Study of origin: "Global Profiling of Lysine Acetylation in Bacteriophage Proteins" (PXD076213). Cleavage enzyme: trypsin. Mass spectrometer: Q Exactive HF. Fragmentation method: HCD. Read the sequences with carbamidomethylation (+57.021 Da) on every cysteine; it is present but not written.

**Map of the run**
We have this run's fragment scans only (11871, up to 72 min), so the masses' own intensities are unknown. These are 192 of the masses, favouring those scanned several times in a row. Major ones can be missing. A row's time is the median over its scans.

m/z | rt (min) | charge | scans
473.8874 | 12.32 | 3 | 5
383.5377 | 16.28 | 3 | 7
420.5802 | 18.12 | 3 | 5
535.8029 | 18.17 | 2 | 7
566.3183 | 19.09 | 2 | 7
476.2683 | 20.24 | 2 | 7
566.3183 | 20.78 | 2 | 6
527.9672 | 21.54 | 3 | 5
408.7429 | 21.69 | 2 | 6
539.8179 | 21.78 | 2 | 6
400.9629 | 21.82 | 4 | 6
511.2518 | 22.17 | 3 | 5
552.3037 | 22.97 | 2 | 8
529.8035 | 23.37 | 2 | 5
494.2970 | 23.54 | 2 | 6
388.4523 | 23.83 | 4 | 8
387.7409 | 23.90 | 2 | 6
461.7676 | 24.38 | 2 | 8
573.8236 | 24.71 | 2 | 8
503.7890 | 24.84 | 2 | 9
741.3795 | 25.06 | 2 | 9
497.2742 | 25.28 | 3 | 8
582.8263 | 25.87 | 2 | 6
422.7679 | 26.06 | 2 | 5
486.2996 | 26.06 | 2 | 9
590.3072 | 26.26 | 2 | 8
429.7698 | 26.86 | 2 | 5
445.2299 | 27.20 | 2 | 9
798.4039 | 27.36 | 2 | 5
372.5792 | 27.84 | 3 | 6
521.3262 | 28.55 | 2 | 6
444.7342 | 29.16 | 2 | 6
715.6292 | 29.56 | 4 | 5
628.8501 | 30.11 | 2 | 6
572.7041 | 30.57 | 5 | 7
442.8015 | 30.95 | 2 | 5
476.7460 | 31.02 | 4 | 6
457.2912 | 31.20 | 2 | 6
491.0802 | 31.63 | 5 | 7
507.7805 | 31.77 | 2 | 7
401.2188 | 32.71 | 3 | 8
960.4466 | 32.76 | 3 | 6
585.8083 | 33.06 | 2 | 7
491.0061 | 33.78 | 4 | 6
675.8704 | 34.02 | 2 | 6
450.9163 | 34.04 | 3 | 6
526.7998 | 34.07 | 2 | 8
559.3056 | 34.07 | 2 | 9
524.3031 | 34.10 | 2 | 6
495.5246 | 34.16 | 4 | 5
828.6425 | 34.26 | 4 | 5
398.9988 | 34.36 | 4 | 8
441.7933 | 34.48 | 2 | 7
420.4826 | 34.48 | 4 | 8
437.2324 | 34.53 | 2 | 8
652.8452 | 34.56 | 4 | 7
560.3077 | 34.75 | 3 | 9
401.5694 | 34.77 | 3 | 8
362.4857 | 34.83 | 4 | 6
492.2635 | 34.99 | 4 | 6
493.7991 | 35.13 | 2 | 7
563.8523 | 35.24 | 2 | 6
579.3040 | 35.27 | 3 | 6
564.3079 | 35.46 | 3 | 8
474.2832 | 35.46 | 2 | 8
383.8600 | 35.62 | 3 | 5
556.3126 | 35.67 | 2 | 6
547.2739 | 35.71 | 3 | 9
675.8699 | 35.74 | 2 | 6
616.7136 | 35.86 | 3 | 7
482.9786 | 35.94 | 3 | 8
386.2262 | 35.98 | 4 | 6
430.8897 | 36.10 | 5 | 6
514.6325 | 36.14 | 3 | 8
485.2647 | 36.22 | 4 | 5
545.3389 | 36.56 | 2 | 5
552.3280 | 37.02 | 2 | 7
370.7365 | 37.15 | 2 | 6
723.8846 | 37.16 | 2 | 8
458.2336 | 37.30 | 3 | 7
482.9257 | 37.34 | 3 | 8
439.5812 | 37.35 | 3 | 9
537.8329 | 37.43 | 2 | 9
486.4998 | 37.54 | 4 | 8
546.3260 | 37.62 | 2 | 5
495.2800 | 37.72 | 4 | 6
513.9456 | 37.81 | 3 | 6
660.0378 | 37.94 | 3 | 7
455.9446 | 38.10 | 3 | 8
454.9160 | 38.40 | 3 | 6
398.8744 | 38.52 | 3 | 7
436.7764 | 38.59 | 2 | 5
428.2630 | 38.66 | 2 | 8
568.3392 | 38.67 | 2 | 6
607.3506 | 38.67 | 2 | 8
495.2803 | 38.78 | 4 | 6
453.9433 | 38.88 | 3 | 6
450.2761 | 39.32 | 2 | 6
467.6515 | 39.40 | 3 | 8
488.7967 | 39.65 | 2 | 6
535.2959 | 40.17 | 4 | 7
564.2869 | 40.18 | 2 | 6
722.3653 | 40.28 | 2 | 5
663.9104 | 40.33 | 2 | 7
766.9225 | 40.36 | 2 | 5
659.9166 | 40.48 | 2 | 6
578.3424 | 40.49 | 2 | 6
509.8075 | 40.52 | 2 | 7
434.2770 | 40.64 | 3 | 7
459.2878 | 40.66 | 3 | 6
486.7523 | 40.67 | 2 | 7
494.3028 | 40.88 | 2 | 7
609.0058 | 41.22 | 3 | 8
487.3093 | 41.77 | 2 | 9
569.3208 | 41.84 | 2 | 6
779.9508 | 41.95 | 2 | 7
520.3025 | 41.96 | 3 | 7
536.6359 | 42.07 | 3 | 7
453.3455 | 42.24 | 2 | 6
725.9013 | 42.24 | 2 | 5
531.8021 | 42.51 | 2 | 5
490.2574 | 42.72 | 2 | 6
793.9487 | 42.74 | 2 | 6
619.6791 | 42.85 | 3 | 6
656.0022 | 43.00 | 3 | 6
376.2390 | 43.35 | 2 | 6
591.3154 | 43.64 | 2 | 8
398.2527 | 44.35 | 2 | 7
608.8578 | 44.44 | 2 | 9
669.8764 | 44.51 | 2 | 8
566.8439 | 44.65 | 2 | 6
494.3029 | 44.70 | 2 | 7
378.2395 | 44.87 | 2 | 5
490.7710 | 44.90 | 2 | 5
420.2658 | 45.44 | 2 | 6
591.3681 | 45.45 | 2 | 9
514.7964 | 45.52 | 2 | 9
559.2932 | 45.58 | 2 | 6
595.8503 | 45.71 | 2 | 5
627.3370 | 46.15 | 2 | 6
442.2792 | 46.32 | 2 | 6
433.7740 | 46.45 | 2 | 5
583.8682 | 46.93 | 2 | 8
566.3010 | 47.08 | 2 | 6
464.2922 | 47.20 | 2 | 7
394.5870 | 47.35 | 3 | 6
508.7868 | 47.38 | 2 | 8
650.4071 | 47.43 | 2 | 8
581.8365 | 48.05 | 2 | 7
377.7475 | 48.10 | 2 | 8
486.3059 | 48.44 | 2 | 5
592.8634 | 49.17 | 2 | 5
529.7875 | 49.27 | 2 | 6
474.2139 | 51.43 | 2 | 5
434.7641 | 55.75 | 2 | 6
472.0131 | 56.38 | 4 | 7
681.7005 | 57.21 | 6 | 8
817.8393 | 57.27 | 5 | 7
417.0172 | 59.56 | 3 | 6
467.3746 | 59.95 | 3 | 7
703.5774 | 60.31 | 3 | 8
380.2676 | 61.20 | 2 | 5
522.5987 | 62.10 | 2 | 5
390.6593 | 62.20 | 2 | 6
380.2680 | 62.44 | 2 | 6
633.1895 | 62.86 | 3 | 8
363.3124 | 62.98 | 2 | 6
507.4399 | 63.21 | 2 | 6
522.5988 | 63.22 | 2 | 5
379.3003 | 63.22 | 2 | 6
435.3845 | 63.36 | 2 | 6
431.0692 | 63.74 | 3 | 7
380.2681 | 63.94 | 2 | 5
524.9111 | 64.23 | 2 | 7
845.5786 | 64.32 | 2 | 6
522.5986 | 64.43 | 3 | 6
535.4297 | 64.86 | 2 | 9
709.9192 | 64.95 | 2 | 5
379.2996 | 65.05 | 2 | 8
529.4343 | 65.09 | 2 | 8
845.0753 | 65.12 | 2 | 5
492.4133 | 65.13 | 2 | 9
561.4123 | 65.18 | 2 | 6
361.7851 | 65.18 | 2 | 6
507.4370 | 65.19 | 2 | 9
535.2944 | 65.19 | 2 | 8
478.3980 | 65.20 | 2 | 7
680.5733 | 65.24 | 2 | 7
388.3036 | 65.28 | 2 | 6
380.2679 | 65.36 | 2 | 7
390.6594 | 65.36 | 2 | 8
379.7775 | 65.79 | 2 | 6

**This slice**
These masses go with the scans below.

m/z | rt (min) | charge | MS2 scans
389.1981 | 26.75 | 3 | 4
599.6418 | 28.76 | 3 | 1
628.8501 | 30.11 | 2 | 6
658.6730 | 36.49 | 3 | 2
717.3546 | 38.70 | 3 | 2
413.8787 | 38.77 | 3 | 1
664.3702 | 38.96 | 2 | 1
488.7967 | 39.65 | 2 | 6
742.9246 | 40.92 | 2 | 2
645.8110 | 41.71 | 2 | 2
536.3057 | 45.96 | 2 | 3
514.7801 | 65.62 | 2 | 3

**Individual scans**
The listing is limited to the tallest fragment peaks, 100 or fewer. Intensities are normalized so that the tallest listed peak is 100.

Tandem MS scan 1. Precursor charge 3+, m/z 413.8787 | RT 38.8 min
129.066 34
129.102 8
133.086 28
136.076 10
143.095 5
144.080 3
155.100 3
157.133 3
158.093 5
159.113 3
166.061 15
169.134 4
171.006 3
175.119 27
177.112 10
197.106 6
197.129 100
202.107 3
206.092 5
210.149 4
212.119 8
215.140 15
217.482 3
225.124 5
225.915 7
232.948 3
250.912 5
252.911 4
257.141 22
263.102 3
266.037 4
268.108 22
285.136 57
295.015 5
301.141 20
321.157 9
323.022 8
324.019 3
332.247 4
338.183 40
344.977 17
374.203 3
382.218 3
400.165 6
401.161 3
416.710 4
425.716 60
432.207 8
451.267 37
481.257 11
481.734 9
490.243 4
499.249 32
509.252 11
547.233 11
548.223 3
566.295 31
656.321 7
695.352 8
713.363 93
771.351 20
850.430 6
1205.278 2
Ion assignments: y1 = 175.12, y2 = 338.18, y3 = 451.27, y4 = 566.30, y5 = 713.36, y6 = 850.43, y6++ = 425.72, y7++ = 499.25, y1-NH3 = 158.09, y2-NH3 = 321.16, y5-H2O = 695.35, y6-H2O++ = 416.71, y7-H2O++ = 490.24, b2-H2O = 225.12, b4-H2O = 509.25, b5-H2O = 656.32, b6-H2O = 771.35, a2 = 215.14, int. FH-CO = 257.14, int. FD = 263.10, int. FH = 285.14, int. HFD = 400.17, int. FHF = 432.21, int. FHFD = 547.23, imm. Y = 136.08
Ranked matches: {"EIFHFDLYR": "99%"}

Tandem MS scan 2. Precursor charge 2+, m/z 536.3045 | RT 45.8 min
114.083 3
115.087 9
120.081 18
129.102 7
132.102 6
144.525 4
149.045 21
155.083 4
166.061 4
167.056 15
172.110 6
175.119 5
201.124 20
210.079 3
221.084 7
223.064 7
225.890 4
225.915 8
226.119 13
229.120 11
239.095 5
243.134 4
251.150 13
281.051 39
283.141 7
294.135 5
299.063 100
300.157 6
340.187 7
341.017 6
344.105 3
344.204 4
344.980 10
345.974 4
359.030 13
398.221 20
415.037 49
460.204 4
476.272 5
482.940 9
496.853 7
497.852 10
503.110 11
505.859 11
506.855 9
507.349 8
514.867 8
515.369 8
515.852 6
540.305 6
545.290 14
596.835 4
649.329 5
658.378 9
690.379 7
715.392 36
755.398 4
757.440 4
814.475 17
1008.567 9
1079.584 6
Ion assignments: y1 = 132.10, b2 = 251.15, b3 = 398.22, b4 = 545.29, b5 = 658.38, b6 = 715.39, y2-NH3 = 243.13, y3-NH3 = 340.19, imm. F = 120.08
Ranked matches: {"LHFFIGPQL": "98%"}

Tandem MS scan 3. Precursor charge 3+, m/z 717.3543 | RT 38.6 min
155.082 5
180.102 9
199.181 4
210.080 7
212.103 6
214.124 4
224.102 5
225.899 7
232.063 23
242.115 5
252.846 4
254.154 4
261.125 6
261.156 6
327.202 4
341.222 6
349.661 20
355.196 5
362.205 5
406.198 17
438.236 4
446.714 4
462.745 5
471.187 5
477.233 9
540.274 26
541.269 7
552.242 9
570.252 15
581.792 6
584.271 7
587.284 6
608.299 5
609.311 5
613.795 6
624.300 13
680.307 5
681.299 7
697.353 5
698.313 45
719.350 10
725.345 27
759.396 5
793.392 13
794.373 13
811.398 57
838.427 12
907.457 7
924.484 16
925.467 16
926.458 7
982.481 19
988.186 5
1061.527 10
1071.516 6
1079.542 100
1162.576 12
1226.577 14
Ion assignments: y2 = 261.16, y3 = 362.21, y4 = 477.23, y5 = 624.30, y6 = 725.35, y7 = 838.43, y8 = 925.47, y9 = 982.48, y10 = 1079.54, y10++ = 540.27, y11 = 1226.58, y11++ = 613.80, b2 = 212.10, b5 = 471.19, b6 = 570.25, b7 = 698.31, b8 = 811.40, b9 = 924.48, b10 = 1071.52, y10-H2O = 1061.53, y11-CH4SO = 1162.58, y11-CH4SO++ = 581.79, b6-H2O = 552.24, b7-H2O = 680.31, b8-H2O = 793.39, b8-NH3 = 794.37, b9-NH3 = 907.46, int. PG = 155.08, int. PGS-H2O = 224.10, int. PGS = 242.12, int. VQL = 341.22, int. PGSI = 355.20, int. PDGSVQ = 584.27
Ranked matches: {"NPDGSVQLIM(+15.99)PGSITFDTNK": "95%"}

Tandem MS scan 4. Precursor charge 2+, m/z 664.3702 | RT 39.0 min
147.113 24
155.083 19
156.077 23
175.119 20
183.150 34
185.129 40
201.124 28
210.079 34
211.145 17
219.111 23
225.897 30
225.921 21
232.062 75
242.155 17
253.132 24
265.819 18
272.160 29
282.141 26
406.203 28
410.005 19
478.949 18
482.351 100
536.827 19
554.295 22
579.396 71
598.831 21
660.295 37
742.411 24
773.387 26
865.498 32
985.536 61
Ion assignments: none made
Ranked matches: none found

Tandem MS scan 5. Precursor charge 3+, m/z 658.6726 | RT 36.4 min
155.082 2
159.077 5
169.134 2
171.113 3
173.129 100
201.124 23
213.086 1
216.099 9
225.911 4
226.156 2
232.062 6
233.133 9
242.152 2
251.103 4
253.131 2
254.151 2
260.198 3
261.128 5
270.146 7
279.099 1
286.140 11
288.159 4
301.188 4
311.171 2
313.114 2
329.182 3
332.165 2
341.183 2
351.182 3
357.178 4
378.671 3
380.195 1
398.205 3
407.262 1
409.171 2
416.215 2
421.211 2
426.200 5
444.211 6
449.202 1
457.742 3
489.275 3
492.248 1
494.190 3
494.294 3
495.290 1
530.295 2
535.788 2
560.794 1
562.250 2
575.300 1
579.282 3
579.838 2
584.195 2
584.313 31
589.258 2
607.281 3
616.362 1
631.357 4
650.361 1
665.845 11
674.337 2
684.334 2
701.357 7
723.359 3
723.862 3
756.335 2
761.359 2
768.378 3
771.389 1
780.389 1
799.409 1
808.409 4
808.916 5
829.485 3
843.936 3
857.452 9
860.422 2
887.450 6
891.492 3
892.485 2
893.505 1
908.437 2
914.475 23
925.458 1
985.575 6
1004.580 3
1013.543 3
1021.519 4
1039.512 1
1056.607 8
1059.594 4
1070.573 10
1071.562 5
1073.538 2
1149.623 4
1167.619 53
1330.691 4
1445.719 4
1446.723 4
Ion assignments: y2 = 260.20, y3 = 407.26, y4 = 494.29, y5 = 631.36, y7 = 857.45, y8 = 914.48, y8++ = 457.74, y9 = 1013.54, y10 = 1070.57, y10++ = 535.79, y11 = 1167.62, y11++ = 584.31, y12 = 1330.69, y12++ = 665.85, y13 = 1445.72, y13++ = 723.36, y15++ = 808.41, y16++ = 843.94, y17++ = 887.45, b2 = 201.12, b3 = 288.16, b5 = 416.22, y11-H2O = 1149.62, y11-H2O++ = 575.30, y14-NH3++ = 771.39, y15-H2O++ = 799.41, b3-H2O = 270.15, b4-H2O = 341.18, b5-H2O = 398.21, a2 = 173.13, int. PG = 155.08, int. SA = 159.08, int. GL = 171.11, int. SAG = 216.10, int. AGL = 242.15, int. DY-CO = 251.10, int. PGV = 254.15, int. DY = 279.10, int. GLD = 286.14, int. PGVG = 311.17, int. ISAG = 329.18, int. AGLD = 357.18, int. GLDY = 449.20, y13++ isotope = 723.86, y15++ isotope = 808.92, y13 isotope = 1446.72
Ranked matches: {"SISAGLDYPGVGPEHSFLK": "99%"}

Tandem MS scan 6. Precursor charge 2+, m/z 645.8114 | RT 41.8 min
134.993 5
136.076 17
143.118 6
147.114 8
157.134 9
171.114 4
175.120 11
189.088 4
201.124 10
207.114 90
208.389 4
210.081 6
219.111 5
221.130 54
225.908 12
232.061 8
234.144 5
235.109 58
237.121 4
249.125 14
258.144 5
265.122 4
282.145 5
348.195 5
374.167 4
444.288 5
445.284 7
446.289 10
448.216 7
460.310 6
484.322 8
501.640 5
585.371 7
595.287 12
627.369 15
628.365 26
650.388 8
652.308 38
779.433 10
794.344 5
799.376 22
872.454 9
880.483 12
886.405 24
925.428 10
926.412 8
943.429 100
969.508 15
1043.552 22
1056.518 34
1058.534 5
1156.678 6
Ion assignments: y1 = 175.12, y4 = 448.22, y5 = 595.29, y6 = 652.31, y7 = 799.38, y8 = 886.41, y9 = 943.43, y10 = 1056.52, b2 = 235.11, b3 = 348.20, y9-H2O = 925.43, y9-NH3 = 926.41, a2 = 207.11, int. LG-CO = 143.12, int. LG = 171.11, int. LGS = 258.14
Ranked matches: {"SFLGSFGFSGER": "99%"}
Looks chimeric with: TFYTEFGSVLK/2 at m/z 646.33, with y1 = 147.11, b2 = 249.13, y6 = 650.39, y7 = 779.43, y8 = 880.48, y9 = 1043.55

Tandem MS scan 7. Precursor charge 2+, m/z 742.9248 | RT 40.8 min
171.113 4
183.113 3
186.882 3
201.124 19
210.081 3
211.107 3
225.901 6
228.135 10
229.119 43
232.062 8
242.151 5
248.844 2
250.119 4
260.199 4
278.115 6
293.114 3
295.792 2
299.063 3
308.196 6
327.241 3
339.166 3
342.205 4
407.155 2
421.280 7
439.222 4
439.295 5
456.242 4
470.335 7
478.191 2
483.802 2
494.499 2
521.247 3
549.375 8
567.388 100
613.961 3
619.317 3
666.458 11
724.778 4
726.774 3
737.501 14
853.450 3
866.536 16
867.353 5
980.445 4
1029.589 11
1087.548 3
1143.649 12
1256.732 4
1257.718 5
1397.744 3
Ion assignments: y2 = 260.20, y4 = 470.34, y5 = 567.39, y6 = 666.46, y7 = 737.50, y8 = 866.54, y9 = 1029.59, y10 = 1143.65, y11 = 1256.73, b2 = 229.12, b3 = 342.21, b4 = 456.24, b5 = 619.32, b2-H2O = 211.11, b4-NH3 = 439.22, a2 = 201.12, int. AV = 171.11, int. IN = 228.14, int. NY-CO = 250.12, int. NY = 278.12, int. YE = 293.11, int. PPL = 308.20, int. NYE = 407.16, int. PPLL = 421.28
Ranked matches: {"VEINYEAVPPLLK": "99%"}

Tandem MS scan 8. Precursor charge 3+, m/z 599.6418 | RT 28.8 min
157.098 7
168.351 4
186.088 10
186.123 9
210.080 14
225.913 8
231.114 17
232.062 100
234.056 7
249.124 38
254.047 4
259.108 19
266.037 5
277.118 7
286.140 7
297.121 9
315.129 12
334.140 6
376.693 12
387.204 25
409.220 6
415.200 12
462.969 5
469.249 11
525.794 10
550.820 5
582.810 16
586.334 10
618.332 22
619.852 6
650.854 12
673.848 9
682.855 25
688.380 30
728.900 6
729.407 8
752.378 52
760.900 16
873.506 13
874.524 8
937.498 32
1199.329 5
Ion assignments: y3 = 409.22, y6 = 752.38, y6++ = 376.69, y8 = 937.50, y8++ = 469.25, y9++ = 525.79, y10++ = 582.81, y11++ = 618.33, y12++ = 682.86, y14++ = 760.90, b2 = 277.12, b3 = 334.14, y6-CH4SO = 688.38, y11-CH4SO++ = 586.33, y12-CH4SO++ = 650.85, y12-H2O++ = 673.85, y14-CH4SO++ = 728.90, b2-H2O = 259.11, b4-H2O = 415.20, a2 = 249.12, int. GV = 157.10, int. AN = 186.09, int. GK = 186.12, int. GVE = 286.14, int. EAN-H2O = 297.12, int. EAN = 315.13, y14-CH4SO++ isotope = 729.41
Ranked matches: {"EFGVEANIGKPM(+15.99)VAYR": "99%"}

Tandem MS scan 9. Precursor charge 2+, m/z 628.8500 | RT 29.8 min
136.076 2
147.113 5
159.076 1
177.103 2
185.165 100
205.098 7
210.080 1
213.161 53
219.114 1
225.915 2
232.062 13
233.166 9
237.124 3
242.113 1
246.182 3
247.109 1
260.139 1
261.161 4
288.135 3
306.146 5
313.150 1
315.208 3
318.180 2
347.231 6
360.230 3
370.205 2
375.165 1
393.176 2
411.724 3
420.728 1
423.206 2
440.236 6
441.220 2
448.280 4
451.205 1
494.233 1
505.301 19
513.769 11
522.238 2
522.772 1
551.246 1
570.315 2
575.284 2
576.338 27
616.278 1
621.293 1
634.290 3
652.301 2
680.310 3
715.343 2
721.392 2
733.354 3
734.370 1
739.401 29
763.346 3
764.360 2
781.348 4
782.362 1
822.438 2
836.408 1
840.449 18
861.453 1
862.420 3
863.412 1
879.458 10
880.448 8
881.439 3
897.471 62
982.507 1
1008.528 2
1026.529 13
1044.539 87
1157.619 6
Ion assignments: y1 = 147.11, y2 = 246.18, y3 = 347.23, y4 = 448.28, y5 = 505.30, y6 = 576.34, y7 = 739.40, y7++ = 370.21, y8 = 840.45, y8++ = 420.73, y9 = 897.47, y10 = 1044.54, y10++ = 522.77, y11 = 1157.62, b2 = 213.16, b3 = 360.23, y7-H2O = 721.39, y8-H2O = 822.44, y8-H2O++ = 411.72, y9-H2O = 879.46, y9-NH3 = 880.45, y9-H2O++ = 440.24, y10-H2O = 1026.53, y10-H2O++ = 513.77, y11-H2O++ = 570.32, a2 = 185.17, int. GT = 159.08, int. FG-CO = 177.10, int. FG = 205.10, int. LF-CO = 233.17, int. LF = 261.16, int. FGT-H2O = 288.14, int. FGT = 306.15, int. LFG = 318.18, int. GTYA = 393.18, imm. Y = 136.08
Ranked matches: {"VLFGTYAGTTVK": "99%"}

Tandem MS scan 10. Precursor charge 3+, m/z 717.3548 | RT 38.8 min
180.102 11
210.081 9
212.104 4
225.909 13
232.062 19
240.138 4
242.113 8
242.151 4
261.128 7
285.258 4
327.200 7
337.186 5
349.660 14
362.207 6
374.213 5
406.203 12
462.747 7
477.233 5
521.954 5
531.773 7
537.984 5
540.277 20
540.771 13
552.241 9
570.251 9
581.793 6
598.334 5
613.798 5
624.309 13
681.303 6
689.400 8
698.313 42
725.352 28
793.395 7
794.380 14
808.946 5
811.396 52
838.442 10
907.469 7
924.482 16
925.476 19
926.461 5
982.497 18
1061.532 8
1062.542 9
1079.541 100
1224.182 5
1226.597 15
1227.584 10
The same precursor as scan 3 and at about the same time. Shared peaks include scan 3's y6, y7, y8, y9, y10, y10++, y11 and y11++.
Ion assignments: y3 = 362.21, y4 = 477.23, y5 = 624.31, y6 = 725.35, y7 = 838.44, y8 = 925.48, y9 = 982.50, y10 = 1079.54, y10++ = 540.28, y11 = 1226.60, y11++ = 613.80, b2 = 212.10, b6 = 570.25, b7 = 698.31, b8 = 811.40, b9 = 924.48, y10-H2O = 1061.53, y11-CH4SO++ = 581.79, b6-H2O = 552.24, b8-H2O = 793.40, b8-NH3 = 794.38, b9-NH3 = 907.47, int. QL = 242.15, int. IM(+15.99) = 261.13, int. LIM(+15.99) = 374.21, y10-H2O isotope = 1062.54
Ranked matches: {"NPDGSVQLIM(+15.99)PGSITFDTNK": "98%"}

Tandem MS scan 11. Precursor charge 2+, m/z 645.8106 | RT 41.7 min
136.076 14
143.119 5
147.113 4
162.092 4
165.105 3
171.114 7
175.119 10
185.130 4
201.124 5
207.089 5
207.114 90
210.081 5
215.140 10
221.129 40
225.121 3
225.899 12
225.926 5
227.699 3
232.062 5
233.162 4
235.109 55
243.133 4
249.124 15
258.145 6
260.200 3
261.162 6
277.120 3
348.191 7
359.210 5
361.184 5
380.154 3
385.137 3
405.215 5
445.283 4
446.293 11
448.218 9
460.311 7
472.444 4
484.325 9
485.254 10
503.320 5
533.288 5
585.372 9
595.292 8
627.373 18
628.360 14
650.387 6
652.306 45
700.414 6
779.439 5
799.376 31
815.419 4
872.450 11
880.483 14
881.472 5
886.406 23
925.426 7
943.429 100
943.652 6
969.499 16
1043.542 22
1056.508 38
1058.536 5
Same precursor as scan 6 and at about the same time. Shared peaks include that scan's y1, y4, y5, y6, y7, y8, y9 and y10.
Ion assignments: y1 = 175.12, y3 = 361.18, y4 = 448.22, y5 = 595.29, y6 = 652.31, y7 = 799.38, y8 = 886.41, y9 = 943.43, y10 = 1056.51, b2 = 235.11, b3 = 348.19, b4 = 405.22, y9-H2O = 925.43, a2 = 207.11, int. LG-CO = 143.12, int. LG = 171.11, int. LGS = 258.15, int. FL = 261.16
Ranked matches: {"SFLGSFGFSGER": "99%"}
Looks chimeric with: TFYTEFGSVLK/2 at m/z 646.33, with y1 = 147.11, b2 = 249.12, y5 = 503.32, y6 = 650.39, y8 = 880.48, y9 = 1043.54

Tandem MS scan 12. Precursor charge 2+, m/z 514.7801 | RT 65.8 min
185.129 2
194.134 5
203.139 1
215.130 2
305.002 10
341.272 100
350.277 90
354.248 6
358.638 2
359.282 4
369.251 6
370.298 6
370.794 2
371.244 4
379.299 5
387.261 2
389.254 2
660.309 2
Ion assignments: none made
Ranked matches: unidentified

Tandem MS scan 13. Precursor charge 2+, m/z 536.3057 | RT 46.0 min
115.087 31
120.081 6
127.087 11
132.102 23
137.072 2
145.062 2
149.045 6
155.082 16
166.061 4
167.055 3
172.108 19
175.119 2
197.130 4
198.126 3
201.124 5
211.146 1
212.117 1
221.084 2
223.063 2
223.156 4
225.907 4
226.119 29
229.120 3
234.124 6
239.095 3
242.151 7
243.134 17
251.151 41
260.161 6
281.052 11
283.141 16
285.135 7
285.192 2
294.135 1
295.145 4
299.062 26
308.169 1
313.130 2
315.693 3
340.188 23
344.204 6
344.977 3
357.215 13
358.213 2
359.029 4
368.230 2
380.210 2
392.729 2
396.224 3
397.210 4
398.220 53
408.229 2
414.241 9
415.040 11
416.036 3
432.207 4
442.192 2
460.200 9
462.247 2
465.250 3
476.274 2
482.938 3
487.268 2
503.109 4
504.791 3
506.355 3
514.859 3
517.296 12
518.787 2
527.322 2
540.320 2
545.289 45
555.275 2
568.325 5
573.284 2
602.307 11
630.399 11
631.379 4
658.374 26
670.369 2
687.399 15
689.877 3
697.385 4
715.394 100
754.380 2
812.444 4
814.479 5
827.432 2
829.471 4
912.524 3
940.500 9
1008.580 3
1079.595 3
The same precursor as scan 2 and at about the same time. Shared peaks include that scan's b2, b3, b4, b5, b6 and y1.
Ion assignments: y1 = 132.10, y2 = 260.16, y3 = 357.22, y5 = 527.32, b2 = 251.15, b3 = 398.22, b4 = 545.29, b5 = 658.37, b6 = 715.39, b7 = 812.44, b8 = 940.50, y2-H2O = 242.15, y2-NH3 = 243.13, y3-NH3 = 340.19, y4-H2O = 396.22, y4-NH3 = 397.21, b3-H2O = 380.21, b6-H2O = 697.39, b8-NH3++ = 462.25, a2 = 223.16, a4 = 517.30, a6 = 687.40, int. GP-CO = 127.09, int. GP = 155.08, int. PQ-CO = 198.13, int. PQ = 226.12, int. GPQ = 283.14, int. HF = 285.14, int. FF = 295.15, int. FFI = 408.23, int. HFF = 432.21, int. FFIG = 465.25, imm. F = 120.08
Ranked matches: {"LHFFIGPQL": "99%"}

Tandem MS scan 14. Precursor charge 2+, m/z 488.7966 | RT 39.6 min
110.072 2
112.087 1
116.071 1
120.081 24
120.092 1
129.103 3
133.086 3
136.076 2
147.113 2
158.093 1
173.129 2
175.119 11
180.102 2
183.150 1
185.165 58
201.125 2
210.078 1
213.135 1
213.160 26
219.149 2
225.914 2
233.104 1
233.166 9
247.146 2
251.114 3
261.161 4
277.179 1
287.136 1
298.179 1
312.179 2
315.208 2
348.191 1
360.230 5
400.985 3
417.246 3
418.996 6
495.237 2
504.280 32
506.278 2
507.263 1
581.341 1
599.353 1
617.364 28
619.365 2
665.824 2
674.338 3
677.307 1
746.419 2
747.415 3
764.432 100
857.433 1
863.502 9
Ion assignments: none made
Ranked matches: not identified

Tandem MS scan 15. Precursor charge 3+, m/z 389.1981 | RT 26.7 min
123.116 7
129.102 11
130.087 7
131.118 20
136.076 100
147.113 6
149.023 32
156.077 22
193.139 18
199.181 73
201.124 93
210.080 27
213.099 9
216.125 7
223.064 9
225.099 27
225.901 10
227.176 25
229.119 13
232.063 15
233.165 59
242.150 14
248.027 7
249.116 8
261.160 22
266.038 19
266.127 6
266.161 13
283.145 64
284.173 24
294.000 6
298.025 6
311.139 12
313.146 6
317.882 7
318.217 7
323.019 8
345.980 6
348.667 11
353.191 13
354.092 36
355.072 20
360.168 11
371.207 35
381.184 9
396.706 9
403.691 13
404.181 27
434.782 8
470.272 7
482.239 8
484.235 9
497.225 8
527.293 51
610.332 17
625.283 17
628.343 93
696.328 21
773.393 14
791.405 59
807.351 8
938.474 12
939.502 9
Ion assignments: y1 = 156.08, y2 = 213.10, y3 = 360.17, y4 = 497.23, y4++ = 249.12, y6 = 625.28, y6++ = 313.15, y7 = 696.33, y7++ = 348.67, b2 = 229.12, y8-NH3 = 807.35, y8-NH3++ = 404.18, a2 = 201.12
Ranked matches: {"DLLQAGAHFGH": "95%"}

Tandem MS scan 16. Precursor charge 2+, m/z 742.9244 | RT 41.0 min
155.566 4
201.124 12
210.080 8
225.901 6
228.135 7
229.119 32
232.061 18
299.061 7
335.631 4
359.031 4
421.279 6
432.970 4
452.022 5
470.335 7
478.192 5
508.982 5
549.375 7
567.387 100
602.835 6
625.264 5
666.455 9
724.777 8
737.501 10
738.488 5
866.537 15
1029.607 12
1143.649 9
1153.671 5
Same precursor as scan 7 and at about the same time. The peaks in common include scan 7's b2, y4, y5, y6, y7, y8, y9 and y10.
Ion assignments: y4 = 470.34, y5 = 567.39, y6 = 666.46, y7 = 737.50, y8 = 866.54, y9 = 1029.61, y10 = 1143.65, b2 = 229.12, a2 = 201.12, int. IN = 228.14, int. PPLL = 421.28, int. NYEA = 478.19
Ranked matches: {"VEINYEAVPPLLK": "99%"}

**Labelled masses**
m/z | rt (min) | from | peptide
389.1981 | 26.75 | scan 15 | DLLQAGAHFGH
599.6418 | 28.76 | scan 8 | EFGVEANIGKPM(+15.99)VAYR
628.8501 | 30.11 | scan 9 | VLFGTYAGTTVK
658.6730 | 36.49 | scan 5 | SISAGLDYPGVGPEHSFLK
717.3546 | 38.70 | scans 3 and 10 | NPDGSVQLIM(+15.99)PGSITFDTNK
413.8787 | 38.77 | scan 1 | EIFHFDLYR
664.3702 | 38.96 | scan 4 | unassigned
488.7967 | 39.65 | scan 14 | unassigned
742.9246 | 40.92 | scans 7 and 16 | VEINYEAVPPLLK
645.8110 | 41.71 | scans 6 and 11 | SFLGSFGFSGER
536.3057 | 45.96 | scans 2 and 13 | LHFFIGPQL
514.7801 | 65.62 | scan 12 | unassigned